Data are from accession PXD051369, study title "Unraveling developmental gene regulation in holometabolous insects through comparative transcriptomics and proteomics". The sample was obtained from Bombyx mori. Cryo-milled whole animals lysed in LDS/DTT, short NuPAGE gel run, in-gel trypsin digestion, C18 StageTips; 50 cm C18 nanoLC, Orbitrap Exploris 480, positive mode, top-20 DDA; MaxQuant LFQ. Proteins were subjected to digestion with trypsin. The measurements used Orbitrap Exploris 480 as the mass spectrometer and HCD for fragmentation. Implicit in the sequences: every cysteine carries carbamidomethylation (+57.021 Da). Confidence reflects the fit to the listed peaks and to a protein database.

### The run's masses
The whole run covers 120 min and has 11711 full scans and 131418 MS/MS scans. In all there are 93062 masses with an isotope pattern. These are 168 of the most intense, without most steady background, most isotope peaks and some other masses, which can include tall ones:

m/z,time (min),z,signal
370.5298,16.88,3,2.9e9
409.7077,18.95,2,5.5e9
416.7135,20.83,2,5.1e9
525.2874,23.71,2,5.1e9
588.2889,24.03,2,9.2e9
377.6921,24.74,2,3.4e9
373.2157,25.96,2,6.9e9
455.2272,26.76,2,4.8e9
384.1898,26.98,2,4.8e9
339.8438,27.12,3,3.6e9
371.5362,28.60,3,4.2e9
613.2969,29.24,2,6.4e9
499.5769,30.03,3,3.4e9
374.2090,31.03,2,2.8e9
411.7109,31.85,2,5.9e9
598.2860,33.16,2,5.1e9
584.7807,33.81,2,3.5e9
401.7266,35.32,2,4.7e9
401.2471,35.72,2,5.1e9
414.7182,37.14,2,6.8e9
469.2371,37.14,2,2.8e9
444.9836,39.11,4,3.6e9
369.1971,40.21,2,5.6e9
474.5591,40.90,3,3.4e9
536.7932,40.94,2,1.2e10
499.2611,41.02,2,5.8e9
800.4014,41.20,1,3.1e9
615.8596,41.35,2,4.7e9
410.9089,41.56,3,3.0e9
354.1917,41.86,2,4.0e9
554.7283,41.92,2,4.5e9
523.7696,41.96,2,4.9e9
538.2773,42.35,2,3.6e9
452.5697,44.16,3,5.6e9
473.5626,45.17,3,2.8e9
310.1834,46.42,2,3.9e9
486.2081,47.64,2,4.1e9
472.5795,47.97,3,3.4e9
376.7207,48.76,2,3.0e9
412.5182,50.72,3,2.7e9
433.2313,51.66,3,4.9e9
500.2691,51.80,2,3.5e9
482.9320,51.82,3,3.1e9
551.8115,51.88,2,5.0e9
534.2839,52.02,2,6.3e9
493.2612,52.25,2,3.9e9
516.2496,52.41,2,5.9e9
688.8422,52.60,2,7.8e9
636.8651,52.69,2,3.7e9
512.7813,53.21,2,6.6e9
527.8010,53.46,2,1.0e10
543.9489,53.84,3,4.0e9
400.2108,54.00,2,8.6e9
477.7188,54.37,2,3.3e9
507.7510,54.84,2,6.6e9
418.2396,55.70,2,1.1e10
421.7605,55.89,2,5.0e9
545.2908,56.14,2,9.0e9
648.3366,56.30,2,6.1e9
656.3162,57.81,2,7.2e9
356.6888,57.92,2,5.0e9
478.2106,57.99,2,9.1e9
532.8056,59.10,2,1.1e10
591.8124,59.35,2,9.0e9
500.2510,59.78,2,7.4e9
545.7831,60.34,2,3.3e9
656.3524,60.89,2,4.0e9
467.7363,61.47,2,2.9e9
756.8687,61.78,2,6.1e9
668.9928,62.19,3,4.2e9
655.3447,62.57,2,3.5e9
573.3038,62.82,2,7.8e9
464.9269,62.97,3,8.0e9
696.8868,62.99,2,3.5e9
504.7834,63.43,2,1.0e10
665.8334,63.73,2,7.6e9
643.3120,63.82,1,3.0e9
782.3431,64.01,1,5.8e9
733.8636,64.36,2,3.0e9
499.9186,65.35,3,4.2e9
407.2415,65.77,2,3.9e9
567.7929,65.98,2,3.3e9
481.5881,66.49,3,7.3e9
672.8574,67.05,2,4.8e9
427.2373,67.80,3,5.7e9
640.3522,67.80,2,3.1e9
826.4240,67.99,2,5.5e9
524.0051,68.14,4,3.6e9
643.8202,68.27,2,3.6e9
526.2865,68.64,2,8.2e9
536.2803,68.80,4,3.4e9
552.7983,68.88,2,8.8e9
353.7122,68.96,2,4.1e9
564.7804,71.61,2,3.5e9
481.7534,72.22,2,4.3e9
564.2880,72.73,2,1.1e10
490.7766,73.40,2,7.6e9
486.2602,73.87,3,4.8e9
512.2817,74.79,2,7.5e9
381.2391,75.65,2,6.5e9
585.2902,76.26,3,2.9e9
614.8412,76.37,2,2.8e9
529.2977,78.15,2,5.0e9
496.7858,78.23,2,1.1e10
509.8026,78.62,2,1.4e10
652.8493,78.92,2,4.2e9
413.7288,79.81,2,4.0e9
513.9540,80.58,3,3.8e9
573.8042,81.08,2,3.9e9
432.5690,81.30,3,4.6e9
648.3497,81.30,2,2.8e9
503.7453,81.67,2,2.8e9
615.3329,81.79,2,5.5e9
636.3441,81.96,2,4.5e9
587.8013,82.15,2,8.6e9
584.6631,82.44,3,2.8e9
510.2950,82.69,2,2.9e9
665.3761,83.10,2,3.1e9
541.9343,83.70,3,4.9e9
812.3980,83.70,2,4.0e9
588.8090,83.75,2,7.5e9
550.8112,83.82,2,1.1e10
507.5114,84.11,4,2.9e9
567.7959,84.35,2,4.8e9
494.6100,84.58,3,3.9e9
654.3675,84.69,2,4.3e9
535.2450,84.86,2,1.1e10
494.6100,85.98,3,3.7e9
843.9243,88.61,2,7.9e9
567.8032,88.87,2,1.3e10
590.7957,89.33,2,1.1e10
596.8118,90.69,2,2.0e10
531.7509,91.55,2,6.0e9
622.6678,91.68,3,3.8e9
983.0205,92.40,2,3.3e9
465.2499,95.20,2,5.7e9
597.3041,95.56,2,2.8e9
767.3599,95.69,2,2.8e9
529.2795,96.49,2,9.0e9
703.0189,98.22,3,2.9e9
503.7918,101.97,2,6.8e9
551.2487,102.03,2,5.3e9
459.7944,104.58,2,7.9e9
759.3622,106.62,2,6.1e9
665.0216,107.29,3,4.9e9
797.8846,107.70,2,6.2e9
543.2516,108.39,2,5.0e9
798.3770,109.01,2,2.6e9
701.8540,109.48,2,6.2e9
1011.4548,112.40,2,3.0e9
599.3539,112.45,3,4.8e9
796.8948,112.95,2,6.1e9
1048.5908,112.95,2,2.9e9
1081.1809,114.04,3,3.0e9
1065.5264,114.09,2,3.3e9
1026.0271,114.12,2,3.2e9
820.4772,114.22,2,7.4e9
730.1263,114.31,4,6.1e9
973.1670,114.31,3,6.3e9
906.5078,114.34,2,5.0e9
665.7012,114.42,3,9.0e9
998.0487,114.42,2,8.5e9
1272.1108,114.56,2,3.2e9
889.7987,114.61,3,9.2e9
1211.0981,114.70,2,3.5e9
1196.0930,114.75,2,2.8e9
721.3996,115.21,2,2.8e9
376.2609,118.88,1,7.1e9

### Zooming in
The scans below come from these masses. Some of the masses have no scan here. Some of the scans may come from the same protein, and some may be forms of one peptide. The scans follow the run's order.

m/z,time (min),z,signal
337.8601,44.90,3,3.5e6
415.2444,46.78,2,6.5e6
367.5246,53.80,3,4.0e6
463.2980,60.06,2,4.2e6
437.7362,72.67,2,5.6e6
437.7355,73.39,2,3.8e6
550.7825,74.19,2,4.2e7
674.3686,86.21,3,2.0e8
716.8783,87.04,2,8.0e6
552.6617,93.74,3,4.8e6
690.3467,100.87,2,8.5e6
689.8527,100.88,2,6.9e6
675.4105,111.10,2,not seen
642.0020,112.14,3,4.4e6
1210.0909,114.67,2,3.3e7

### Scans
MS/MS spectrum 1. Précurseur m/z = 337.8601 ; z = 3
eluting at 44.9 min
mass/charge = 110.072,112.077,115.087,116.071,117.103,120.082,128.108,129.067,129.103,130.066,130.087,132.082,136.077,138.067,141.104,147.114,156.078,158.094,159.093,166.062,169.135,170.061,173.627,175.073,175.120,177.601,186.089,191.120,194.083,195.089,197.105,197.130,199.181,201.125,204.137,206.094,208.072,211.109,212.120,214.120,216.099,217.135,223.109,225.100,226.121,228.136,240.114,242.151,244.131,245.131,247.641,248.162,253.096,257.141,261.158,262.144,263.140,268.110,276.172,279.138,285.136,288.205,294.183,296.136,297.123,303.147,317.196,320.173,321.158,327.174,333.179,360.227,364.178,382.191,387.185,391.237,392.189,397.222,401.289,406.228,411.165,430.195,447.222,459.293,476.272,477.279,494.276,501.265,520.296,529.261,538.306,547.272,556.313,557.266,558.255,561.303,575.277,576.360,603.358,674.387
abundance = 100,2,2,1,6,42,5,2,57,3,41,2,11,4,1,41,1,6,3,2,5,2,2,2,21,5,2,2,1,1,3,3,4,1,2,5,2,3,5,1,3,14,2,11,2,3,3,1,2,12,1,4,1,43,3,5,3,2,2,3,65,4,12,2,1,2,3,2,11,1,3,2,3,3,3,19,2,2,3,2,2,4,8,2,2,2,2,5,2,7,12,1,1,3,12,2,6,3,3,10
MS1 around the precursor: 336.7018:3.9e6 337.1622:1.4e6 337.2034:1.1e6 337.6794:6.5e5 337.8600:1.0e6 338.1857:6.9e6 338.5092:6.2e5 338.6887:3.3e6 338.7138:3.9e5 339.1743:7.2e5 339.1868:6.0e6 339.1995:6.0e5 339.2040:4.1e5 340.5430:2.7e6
Proposed sequence: ISHASDLLR
Match confidence: 0.80
Runners-up: none of these - 0.20
Protein: Alpha-1,4-N-acetylglucosaminyltransferase (A0A8R1WS47), if the peptide is right
Ions assigned:
- 110.07: immonium H
- 158.09: y1-NH3
- 175.12: y1
- 201.13: b2
- 288.21: y2
- 296.14: int(SHA)
- 320.17: b3-H2O
- 397.22: y7-H2O++
- 401.29: y3
- 406.23: y7++
- 411.17: int(HASD)
- 674.39: y6

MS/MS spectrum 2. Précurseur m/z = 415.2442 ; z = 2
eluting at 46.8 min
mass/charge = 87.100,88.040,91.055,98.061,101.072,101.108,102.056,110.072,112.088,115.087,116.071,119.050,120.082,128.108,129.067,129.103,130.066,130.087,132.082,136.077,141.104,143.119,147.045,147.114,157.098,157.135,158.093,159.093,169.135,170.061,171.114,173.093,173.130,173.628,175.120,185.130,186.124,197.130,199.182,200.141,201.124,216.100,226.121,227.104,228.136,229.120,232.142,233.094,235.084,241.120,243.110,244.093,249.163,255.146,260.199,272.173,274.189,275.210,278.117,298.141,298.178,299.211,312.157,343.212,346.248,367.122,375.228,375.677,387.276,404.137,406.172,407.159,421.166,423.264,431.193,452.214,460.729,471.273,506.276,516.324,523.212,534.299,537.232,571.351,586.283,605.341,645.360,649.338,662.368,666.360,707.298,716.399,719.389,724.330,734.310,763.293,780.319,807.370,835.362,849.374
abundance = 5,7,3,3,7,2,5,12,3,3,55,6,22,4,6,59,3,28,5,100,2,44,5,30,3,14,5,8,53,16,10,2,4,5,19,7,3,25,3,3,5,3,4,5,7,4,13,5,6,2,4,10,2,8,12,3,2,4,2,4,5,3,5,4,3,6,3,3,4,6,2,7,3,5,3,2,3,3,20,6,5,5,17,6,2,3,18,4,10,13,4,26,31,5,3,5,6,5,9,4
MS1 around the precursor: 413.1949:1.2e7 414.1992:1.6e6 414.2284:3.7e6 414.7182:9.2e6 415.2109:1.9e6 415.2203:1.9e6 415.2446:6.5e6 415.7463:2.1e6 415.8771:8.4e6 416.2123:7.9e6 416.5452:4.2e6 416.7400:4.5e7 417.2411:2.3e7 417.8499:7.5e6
Proposed sequence: IAEEIVR
Match confidence: 0.75
Runners-up: LADLIER - 0.15
Different peptides fit this precursor.
Protein: Ubiquitin-conjugating enzyme E2 G2 (A0A8R1WL70), if the peptide is right
Ions assigned (top candidate):
- 102.06: immonium E
- 112.09: immonium R-NH3
- 157.14: a2
- 158.09: y1-NH3
- 175.12: y1
- 185.13: b2
- 274.19: y2
- 387.28: y3
- 645.36: y5
- 716.40: y6

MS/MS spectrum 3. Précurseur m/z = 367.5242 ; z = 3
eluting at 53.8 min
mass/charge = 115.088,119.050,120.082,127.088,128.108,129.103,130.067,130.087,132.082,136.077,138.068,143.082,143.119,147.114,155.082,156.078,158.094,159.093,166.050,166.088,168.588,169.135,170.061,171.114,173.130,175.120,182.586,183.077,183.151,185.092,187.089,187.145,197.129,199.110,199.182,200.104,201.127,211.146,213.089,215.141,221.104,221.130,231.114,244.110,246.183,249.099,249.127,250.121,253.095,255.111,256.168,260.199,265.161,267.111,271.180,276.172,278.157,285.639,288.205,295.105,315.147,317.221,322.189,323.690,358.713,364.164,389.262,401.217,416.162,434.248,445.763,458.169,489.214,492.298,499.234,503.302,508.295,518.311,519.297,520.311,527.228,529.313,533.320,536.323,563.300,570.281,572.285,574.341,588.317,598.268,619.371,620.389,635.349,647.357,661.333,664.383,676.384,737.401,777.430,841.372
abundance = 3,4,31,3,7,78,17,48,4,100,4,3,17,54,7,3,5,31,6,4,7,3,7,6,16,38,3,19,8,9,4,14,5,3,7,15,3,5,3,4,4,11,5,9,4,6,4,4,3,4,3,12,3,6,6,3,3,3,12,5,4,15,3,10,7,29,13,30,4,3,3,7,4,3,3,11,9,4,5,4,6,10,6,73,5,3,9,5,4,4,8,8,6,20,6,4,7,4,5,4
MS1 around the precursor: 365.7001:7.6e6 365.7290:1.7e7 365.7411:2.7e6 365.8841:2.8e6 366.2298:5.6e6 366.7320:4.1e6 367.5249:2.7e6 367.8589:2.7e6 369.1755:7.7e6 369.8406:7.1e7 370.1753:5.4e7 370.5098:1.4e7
Proposed sequence: PEHYAWGIK
Match confidence: 0.99
Protein: Low molecular mass lipoprotein 3 (LP3, Q00802) (or a close relative)
Ions assigned:
- 129.10: y1-H2O
- 130.09: y1-NH3
- 136.08: immonium Y
- 147.11: y1
- 159.09: immonium W
- 182.59: b3++
- 199.11: a2
- 255.11: b4-H2O++
- 260.20: y2
- 315.15: int(AWG)
- 317.22: y3
- 364.16: b3
- 499.23: a4
- 503.30: y4
- 527.23: b4
- 574.34: y5
- 598.27: b5
- 737.40: y6
- 841.37: b7

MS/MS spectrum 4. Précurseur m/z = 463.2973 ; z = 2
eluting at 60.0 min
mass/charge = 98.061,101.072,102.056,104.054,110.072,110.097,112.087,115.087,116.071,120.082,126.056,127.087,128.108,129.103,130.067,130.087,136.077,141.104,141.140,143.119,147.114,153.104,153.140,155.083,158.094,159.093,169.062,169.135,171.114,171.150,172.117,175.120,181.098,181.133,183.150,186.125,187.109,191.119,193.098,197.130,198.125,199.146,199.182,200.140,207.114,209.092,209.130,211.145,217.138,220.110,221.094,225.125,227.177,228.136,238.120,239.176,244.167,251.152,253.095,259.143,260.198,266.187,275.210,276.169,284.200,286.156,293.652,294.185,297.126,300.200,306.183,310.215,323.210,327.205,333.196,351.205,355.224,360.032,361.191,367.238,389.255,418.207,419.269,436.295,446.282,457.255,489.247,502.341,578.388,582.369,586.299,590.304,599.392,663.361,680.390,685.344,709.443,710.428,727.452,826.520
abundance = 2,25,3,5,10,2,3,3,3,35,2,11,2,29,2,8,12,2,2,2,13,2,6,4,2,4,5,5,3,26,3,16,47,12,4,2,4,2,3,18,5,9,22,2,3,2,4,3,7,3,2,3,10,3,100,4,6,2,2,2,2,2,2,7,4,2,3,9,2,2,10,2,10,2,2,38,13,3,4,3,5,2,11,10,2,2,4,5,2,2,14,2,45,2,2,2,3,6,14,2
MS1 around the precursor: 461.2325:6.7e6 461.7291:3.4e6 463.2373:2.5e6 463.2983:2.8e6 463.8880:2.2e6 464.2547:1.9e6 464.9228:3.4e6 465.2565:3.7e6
Proposed sequence: VVQPLLTR
Match confidence: 0.99
Protein: SH3 domain-containing protein (A0A8R2CAG3)
Ions assigned:
- 101.07: immonium Q
- 112.09: immonium R-NH3
- 158.09: y1-NH3
- 171.15: a2
- 175.12: y1
- 181.13: b2-H2O
- 199.15: b2
- 259.14: y2-NH3
- 276.17: y2
- 300.20: y5++
- 327.21: b3
- 355.22: y6-H2O++
- 389.26: y3
- 502.34: y4
- 582.37: y5-NH3
- 599.39: y5
- 709.44: y6-H2O
- 710.43: y6-NH3
- 727.45: y6
- 826.52: y7

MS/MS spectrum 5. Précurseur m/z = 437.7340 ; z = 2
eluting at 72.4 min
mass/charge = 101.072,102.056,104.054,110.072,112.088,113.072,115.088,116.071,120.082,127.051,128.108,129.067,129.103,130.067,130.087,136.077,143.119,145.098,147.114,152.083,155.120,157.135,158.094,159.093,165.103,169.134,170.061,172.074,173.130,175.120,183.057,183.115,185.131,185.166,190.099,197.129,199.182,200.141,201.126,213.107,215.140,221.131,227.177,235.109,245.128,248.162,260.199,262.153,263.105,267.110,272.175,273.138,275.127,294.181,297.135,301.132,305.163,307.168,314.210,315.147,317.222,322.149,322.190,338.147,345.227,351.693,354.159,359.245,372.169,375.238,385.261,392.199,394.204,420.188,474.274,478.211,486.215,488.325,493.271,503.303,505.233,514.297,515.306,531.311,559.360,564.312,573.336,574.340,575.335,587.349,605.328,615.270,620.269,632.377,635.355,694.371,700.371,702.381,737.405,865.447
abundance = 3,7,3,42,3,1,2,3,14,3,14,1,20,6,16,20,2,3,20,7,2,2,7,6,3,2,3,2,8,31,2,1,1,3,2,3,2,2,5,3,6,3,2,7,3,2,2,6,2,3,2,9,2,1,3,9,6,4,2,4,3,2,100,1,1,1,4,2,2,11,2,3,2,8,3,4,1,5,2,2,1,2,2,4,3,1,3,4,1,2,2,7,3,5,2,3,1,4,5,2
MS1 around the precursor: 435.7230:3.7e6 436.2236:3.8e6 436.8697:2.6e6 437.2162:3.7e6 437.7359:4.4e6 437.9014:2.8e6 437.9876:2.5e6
Against scan 3, the neutral mass is about 226.10 Da lighter. Shared peaks include scan 3's y1, y2, y3, y4, y5 and y6. Moved by the same mass: scan 3's b4 to 301.13 (b2 here), b5 to 372.17 (b3 here), b7 to 615.27 (b5 here).
Proposed sequence: HYAWGIK
Match confidence: 0.99
Protein: Low molecular mass lipoprotein 3 (LP3, Q00802) (or a close relative)
Ions assigned:
- 110.07: immonium H
- 129.10: y1-H2O
- 130.09: y1-NH3
- 136.08: immonium Y
- 147.11: y1
- 159.09: immonium W
- 260.20: y2
- 273.14: a2
- 301.13: b2
- 315.15: int(AWG)
- 317.22: y3
- 354.16: b3-H2O
- 372.17: b3
- 478.21: int(YAWG)
- 503.30: y4
- 574.34: y5
- 615.27: b5
- 737.41: y6

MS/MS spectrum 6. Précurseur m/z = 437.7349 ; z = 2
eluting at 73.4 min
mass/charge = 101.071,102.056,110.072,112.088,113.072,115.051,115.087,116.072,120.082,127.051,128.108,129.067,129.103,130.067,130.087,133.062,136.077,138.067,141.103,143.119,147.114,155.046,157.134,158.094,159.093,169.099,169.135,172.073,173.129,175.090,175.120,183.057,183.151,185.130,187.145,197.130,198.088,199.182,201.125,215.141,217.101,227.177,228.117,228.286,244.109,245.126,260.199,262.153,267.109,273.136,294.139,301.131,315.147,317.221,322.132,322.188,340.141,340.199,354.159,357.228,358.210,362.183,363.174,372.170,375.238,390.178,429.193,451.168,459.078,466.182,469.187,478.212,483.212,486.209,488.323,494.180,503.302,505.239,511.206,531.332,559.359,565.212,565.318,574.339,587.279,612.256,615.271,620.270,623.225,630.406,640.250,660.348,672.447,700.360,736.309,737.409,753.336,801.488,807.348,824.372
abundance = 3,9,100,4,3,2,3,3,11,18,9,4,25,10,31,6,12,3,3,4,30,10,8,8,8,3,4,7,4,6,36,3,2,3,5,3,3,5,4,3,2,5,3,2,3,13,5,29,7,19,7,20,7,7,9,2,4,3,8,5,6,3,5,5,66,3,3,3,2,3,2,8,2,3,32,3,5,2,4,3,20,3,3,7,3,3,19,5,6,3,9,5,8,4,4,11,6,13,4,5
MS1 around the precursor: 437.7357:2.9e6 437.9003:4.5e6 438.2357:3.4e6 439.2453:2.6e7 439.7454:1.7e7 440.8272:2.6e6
Same precursor as scan 5. Shared peaks include that scan's b3, b5, y1, y2, y3, y4, y5 and y6.
Proposed sequence: HYAWGIK
Match confidence: 0.99
Protein: Low molecular mass lipoprotein 3 (LP3, Q00802) (or a close relative)
Ions assigned:
- 110.07: immonium H
- 129.10: y1-H2O
- 130.09: y1-NH3
- 136.08: immonium Y
- 147.11: y1
- 159.09: immonium W
- 260.20: y2
- 273.14: a2
- 301.13: b2
- 315.15: int(AWG)
- 317.22: y3
- 354.16: b3-H2O
- 372.17: b3
- 478.21: int(YAWG)
- 503.30: y4
- 574.34: y5
- 587.28: a5
- 615.27: b5
- 737.41: y6

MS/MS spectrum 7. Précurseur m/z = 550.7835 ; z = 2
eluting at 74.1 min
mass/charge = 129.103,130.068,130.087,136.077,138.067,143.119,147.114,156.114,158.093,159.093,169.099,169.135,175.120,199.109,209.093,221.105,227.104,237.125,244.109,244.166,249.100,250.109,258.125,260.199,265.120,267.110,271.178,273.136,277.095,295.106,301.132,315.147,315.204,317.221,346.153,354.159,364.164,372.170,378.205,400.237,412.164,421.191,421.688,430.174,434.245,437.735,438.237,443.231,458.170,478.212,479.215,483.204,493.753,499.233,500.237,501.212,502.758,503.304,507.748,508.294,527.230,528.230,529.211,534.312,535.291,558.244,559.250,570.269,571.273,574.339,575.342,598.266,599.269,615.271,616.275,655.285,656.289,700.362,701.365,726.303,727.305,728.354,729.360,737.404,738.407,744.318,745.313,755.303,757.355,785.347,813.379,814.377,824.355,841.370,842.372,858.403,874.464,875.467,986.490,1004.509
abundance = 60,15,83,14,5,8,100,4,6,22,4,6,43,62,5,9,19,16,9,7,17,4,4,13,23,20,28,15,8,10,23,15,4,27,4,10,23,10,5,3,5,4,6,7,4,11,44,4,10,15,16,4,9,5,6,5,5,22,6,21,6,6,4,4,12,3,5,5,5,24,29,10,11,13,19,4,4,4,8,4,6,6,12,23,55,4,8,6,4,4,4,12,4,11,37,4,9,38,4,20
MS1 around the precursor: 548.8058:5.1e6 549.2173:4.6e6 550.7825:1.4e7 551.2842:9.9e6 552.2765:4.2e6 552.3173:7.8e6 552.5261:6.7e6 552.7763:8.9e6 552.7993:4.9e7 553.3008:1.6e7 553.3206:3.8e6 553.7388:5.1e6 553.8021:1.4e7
Same neutral mass as scan 3, in a different charge state, but 20 min later. Recurring here: that scan's b5, b7, y1, y2, y3, y4, y5 and y6.
Proposed sequence: PEHYAWGIK
Match confidence: 0.99
Protein: Low molecular mass lipoprotein 3 (LP3, Q00802) (or a close relative)
Ions assigned:
- 129.10: y1-H2O
- 130.09: y1-NH3
- 136.08: immonium Y
- 147.11: y1
- 159.09: immonium W
- 199.11: a2
- 209.09: b2-H2O
- 227.10: b2
- 260.20: y2
- 315.15: int(AWG)
- 317.22: y3
- 346.15: b3-H2O
- 364.16: b3
- 372.17: int(HYA)
- 412.16: int(EHY-H2O)
- 421.19: b7++
- 430.17: int(EHY)
- 437.74: y7++
- 478.21: int(YAWG)
- 499.23: a4
- 501.21: int(EHYA)
- 503.30: y4
- 527.23: b4
- 570.27: a5
- 574.34: y5
- 598.27: b5
- 737.40: y6
- 813.38: a7
- 841.37: b7
- 874.46: y7

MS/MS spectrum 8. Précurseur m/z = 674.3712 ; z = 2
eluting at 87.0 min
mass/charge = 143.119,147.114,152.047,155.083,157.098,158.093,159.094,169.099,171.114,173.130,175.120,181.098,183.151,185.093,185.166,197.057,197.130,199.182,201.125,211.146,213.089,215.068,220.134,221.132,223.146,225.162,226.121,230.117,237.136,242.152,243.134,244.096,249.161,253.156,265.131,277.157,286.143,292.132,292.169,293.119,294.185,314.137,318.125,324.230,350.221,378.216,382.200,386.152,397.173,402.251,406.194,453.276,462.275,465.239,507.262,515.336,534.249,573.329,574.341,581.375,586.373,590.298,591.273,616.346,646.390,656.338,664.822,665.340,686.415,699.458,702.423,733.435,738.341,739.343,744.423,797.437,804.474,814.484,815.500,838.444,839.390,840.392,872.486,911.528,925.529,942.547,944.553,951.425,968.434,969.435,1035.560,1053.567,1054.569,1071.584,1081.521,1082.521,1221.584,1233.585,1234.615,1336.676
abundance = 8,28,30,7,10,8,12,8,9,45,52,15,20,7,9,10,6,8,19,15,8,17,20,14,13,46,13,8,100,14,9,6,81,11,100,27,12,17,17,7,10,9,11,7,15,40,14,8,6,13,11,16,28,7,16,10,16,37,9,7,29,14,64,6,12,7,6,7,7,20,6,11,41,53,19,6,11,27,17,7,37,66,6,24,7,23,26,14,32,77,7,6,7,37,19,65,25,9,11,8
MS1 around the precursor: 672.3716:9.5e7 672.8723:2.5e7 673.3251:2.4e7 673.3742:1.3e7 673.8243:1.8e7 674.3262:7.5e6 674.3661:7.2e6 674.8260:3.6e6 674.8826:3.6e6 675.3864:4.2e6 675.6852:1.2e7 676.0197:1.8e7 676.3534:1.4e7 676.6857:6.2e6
Proposed sequence: LYEQDIAILNR
Match confidence: 0.99
Protein: SH3 domain-containing protein (A0A8R2CAG3)
Ions assigned:
- 158.09: y1-NH3
- 175.12: y1
- 249.16: a2
- 277.16: b2
- 402.25: y3
- 406.19: b3
- 515.34: y4
- 586.37: y5
- 699.46: y6
- 814.48: y7
- 925.53: y8-NH3
- 942.55: y8
- 1053.57: y9-H2O
- 1054.57: y9-NH3
- 1071.58: y9

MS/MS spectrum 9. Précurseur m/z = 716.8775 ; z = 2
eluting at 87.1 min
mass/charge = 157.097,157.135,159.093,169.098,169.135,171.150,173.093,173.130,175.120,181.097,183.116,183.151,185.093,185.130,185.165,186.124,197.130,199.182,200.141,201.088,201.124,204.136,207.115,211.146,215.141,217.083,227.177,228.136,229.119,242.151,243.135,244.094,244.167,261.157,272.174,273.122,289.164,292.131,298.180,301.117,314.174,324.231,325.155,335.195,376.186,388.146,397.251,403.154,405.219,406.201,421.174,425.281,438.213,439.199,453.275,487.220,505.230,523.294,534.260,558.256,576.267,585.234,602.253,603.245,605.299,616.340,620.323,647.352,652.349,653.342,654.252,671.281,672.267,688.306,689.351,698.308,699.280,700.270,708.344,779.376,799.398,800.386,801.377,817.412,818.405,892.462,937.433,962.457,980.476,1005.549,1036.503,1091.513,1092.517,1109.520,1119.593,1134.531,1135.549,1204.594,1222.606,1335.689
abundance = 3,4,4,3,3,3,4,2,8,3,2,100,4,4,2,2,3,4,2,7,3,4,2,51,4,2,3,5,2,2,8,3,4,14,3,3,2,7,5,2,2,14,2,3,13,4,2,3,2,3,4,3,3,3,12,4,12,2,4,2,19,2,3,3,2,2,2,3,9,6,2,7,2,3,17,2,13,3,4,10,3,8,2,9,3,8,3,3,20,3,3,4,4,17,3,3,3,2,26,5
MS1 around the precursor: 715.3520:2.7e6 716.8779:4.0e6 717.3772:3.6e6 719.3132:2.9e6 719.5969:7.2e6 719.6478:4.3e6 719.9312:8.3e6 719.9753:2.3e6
Proposed sequence: PILEYQLAEDGGK
Match confidence: 0.90
Protein: Apolipophorins (A0A8R2AKU9)
Ions assigned:
- 157.14: int(LA-CO)
- 173.09: int(AE-CO)
- 183.15: a2
- 185.13: int(LA)
- 186.12: y2-H2O
- 199.18: int(IL-CO)
- 201.09: int(AE)
- 204.14: y2
- 211.15: b2
- 215.14: int(LE-CO)
- 227.18: int(IL)
- 242.15: int(QL)
- 243.14: int(LE)
- 261.16: y3
- 292.13: int(YQ)
- 314.17: int(LAE)
- 324.23: b3
- 376.19: y4
- 405.22: int(YQL)
- 406.20: int(LEY)
- 421.17: int(EYQ)
- 425.28: a4
- 453.28: b4
- 487.22: y5-H2O
- 505.23: y5
- 534.26: int(LEYQ)
- 558.26: y6-H2O
- 576.27: y6
- 616.34: b5
- 689.35: y7
- 799.40: y8-H2O
- 800.39: y8-NH3
- 817.41: y8
- 962.46: y9-H2O
- 980.48: y9
- 1091.51: y10-H2O
- 1092.52: y10-H2O 13C
- 1109.52: y10
- 1204.59: y11-H2O
- 1222.61: y11
- 1335.69: y12

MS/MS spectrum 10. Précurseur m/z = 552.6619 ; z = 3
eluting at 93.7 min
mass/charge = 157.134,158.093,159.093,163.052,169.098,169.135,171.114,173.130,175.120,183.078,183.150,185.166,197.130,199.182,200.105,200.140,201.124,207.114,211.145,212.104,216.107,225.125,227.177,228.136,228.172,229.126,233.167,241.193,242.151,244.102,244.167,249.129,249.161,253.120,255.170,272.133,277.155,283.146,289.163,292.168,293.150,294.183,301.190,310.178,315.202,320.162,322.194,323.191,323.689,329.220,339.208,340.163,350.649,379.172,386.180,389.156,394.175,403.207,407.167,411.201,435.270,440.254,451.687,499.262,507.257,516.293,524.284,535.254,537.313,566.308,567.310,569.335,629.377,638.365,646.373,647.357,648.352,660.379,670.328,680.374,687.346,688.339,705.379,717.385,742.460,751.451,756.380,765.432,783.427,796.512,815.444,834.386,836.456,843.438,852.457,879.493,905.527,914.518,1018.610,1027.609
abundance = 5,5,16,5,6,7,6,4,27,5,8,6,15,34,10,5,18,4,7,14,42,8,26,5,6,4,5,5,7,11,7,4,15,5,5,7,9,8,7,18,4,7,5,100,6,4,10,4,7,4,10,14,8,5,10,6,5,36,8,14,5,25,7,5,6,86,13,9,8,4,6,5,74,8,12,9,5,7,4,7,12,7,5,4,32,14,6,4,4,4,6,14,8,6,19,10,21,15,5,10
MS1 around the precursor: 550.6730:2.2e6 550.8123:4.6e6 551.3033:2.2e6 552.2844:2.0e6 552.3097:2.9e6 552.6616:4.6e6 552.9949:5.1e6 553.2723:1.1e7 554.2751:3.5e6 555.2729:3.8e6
Proposed sequence: VKPNQALYLIINNR
Match confidence: 0.99
Protein: Uncharacterized protein (A0A8R2C8R6)
Ions assigned:
- 158.09: y1-NH3
- 175.12: y1
- 211.15: b2-NH3
- 228.17: b2
- 272.13: y2-NH3
- 289.16: y2
- 340.16: int(PNQ)
- 386.18: y3-NH3
- 403.21: y3
- 411.20: int(PNQA)
- 499.26: y4-NH3
- 516.29: y4
- 524.28: int(PNQAL)
- 629.38: y5
- 638.37: b6
- 687.35: int(PNQALY)
- 742.46: y6
- 751.45: b7
- 905.53: y7
- 914.52: b8
- 1018.61: y8
- 1027.61: b9

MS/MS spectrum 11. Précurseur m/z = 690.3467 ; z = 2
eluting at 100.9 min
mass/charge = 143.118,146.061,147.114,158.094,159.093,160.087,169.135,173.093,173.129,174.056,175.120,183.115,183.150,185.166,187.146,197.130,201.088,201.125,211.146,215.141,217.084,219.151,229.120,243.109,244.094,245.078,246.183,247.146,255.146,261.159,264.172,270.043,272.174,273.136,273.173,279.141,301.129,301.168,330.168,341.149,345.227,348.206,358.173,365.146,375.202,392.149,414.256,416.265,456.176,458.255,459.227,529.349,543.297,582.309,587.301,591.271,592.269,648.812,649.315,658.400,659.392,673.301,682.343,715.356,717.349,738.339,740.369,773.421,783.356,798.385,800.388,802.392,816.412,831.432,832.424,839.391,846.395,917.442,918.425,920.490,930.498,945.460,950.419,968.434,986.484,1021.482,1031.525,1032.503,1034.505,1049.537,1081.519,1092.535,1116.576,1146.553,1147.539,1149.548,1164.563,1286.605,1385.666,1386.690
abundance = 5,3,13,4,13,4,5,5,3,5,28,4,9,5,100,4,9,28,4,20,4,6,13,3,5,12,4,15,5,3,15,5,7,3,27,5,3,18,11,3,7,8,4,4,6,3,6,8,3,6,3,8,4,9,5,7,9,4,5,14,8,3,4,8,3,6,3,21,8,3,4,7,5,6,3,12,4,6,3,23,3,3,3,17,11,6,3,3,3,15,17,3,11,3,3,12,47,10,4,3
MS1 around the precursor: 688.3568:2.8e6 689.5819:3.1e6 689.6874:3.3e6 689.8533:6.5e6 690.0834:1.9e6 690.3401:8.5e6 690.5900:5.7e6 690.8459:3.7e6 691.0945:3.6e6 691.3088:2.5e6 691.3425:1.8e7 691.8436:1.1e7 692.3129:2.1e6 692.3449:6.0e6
Proposed sequence: TLDEFDELAGIR via the M+1 peak
Match confidence: 0.90
Protein: SH3 domain-containing protein (A0A8R2CAG3)
Ions assigned:
- 158.09: y1-NH3
- 175.12: y1
- 187.15: a2
- 197.13: b2-H2O
- 215.14: b2
- 330.17: b3
- 345.23: y3
- 392.15: int(DEF)
- 416.27: y4
- 529.35: y5
- 773.42: y7
- 920.49: y8
- 1031.53: y9-H2O
- 1032.50: y9-NH3
- 1049.54: y9
- 1146.55: y10-H2O
- 1147.54: y10-NH3
- 1164.56: y10

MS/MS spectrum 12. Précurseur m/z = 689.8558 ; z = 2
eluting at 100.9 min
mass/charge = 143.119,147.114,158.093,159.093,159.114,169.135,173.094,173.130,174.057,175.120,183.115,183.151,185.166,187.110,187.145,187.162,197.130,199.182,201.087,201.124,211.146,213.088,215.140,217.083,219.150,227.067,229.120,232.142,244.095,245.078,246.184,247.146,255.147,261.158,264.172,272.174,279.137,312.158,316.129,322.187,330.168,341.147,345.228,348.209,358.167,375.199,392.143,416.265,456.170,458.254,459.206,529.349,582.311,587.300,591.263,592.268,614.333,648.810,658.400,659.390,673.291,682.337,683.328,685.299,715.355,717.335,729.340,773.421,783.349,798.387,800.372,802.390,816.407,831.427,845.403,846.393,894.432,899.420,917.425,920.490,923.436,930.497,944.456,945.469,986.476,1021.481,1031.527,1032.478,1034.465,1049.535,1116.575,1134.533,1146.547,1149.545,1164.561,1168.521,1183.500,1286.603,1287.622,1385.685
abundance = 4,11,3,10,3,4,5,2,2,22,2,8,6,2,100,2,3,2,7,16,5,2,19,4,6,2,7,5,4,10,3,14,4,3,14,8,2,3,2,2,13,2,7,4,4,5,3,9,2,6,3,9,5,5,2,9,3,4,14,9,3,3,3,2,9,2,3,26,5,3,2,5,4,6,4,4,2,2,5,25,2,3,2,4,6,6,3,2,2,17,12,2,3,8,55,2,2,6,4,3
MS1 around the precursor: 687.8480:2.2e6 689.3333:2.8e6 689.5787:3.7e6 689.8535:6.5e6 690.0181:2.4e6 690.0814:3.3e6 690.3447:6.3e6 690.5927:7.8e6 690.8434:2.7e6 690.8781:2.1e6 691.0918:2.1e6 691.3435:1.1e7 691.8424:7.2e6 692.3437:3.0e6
Proposed sequence: TLDEFDELAGIR
Match confidence: 0.90
Protein: SH3 domain-containing protein (A0A8R2CAG3)
Ions assigned:
- 158.09: y1-NH3
- 175.12: y1
- 187.15: a2
- 197.13: b2-H2O
- 201.12: int(LD-CO)
- 215.14: b2
- 217.08: int(DE-CO)
- 227.07: int(DE-H2O)
- 229.12: int(LD)
- 245.08: int(DE)
- 312.16: b3-H2O
- 330.17: b3
- 345.23: y3
- 416.27: y4
- 529.35: y5
- 773.42: y7
- 920.49: y8
- 1031.53: y9-H2O
- 1049.54: y9
- 1146.55: y10-H2O
- 1164.56: y10
Further peaks fit a co-eluting peptide: AEVYSHVHMELISVDQDSGAEWPR/4 at m/z 689.58, with b2 201.09, y2 272.17, y3 458.25, y4 587.30, y6 715.36, y7 802.39

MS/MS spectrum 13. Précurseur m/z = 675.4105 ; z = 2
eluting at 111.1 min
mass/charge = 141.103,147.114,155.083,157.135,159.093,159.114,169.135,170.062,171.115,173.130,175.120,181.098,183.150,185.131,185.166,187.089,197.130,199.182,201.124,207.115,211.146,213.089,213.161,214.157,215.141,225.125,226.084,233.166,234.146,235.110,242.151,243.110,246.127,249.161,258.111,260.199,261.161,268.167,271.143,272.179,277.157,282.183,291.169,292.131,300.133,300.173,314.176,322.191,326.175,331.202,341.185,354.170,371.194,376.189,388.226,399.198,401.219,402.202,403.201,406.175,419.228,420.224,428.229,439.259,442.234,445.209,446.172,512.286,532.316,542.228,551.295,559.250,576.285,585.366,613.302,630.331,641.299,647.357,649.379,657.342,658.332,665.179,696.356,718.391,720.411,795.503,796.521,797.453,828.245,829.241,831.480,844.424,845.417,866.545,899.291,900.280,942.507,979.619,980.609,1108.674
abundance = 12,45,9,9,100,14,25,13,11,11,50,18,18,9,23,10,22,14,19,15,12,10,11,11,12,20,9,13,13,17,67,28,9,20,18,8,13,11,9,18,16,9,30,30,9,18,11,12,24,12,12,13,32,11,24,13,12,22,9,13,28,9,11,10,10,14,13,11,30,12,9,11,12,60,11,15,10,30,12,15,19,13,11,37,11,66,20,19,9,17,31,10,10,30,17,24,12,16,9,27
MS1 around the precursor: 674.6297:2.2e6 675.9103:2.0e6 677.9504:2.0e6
Proposed sequence: LQELAPIPDLLK
Match confidence: 0.50
Runners-up: LQELAPLPDLLK - 0.50
Leucine and isoleucine cannot be told apart here.
Protein: Outer dense fiber protein 2 (A0A8R2LV36)
Ions assigned (top candidate):
- 147.11: y1
- 214.16: a2
- 225.13: b2-NH3
- 242.15: b2
- 260.20: y2
- 282.18: int(LAP)
- 314.18: int(ELA)
- 326.18: int(IPD)
- 354.17: b3-NH3
- 371.19: b3
- 439.26: int(IPDL)
- 442.23: int(QELA)
- 585.37: y5
- 795.50: y7
- 866.55: y8
- 979.62: y9
- 1108.67: y10

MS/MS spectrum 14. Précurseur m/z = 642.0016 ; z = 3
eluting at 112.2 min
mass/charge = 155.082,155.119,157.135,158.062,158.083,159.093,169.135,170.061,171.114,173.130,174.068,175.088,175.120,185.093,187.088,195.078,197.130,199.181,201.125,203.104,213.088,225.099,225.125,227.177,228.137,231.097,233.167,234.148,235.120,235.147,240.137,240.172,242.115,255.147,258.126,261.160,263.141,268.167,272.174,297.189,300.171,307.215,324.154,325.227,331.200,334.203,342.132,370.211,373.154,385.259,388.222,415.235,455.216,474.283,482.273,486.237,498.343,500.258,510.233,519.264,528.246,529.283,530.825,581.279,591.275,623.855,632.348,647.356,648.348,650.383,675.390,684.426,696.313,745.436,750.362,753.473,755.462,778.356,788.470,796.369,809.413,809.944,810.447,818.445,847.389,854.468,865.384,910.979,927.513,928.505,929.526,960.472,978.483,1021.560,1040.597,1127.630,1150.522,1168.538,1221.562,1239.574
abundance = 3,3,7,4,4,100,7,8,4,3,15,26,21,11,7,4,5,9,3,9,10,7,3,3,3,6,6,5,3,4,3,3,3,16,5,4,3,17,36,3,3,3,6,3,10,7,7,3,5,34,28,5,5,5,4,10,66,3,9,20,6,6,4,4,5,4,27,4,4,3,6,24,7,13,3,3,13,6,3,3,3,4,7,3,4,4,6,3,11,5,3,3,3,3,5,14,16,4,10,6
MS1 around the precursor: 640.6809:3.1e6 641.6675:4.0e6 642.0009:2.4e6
Proposed sequence: ETELWHSLGDAWLIPR via the M+1 peak
Match confidence: 0.99
Protein: SH3 domain-containing protein (A0A8R2CAG3)
Ions assigned:
- 159.09: immonium W
- 171.11: int(LG)
- 173.13: int(SL-CO)
- 175.12: y1
- 199.18: int(LI-CO)
- 201.13: int(SL)
- 203.10: a2
- 213.09: b2-H2O
- 225.10: int(HS)
- 227.18: int(LI)
- 231.10: b2
- 255.15: y2-NH3
- 258.13: int(AW)
- 272.17: y2
- 300.17: int(LW)
- 334.20: y5-NH3++
- 342.13: b3-H2O
- 373.15: int(DAW)
- 385.26: y3
- 455.22: b4-H2O
- 486.24: int(DAWL)
- 498.34: y4
- 684.43: y5
- 755.46: y6
- 778.36: b6-H2O
- 796.37: b6
- 865.38: b7-H2O
- 927.51: y8
- 978.48: b8-H2O
- 1040.60: y9
- 1127.63: y10
- 1150.52: b10-H2O
- 1168.54: b10
- 1221.56: b11-H2O
- 1239.57: b11

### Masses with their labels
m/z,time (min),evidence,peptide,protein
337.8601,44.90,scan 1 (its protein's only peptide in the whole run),ISHASDLLR (uncertain),"Alpha-1,4-N-acetylglucosaminyltransferase (A0A8R1WS47), if the peptide is right (rests on one peptide)"
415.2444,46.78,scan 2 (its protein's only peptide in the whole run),IAEEIVR (uncertain),"Ubiquitin-conjugating enzyme E2 G2 (A0A8R1WL70), if the peptide is right (rests on one peptide)"
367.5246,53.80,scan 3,PEHYAWGIK,LP3 (or a close relative)
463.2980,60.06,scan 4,VVQPLLTR,SH3 domain-containing protein (A0A8R2CAG3)
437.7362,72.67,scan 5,HYAWGIK,LP3 (or a close relative)
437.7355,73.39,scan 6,HYAWGIK,LP3 (or a close relative)
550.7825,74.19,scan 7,PEHYAWGIK,LP3 (or a close relative)
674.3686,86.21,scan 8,LYEQDIAILNR,SH3 domain-containing protein (A0A8R2CAG3)
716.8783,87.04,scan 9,PILEYQLAEDGGK,Apolipophorins (A0A8R2AKU9)
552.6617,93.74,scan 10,VKPNQALYLIINNR,Uncharacterized protein (A0A8R2C8R6)
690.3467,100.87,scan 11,TLDEFDELAGIR via the M+1 peak,SH3 domain-containing protein (A0A8R2CAG3)
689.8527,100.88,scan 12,TLDEFDELAGIR,SH3 domain-containing protein (A0A8R2CAG3)
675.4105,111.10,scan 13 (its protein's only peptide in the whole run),LQELAPIPDLLK (I or L uncertain),Outer dense fiber protein 2 (A0A8R2LV36) (rests on one peptide)
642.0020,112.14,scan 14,ETELWHSLGDAWLIPR via the M+1 peak,SH3 domain-containing protein (A0A8R2CAG3)
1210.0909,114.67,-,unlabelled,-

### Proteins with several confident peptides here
- Scans 3, 5, 6 and 7: 2 peptides of Low molecular mass lipoprotein 3 (LP3, Q00802). These scans cover residues 246-254 of its 256 residues. Each could also come from a close relative.
- Scans 4, 8, 11, 12 and 14: 4 peptides of SH3 domain-containing protein (A0A8R2CAG3). These scans cover residues 23-34, 246-256, 365-372 and 386-401 of its 801 residues.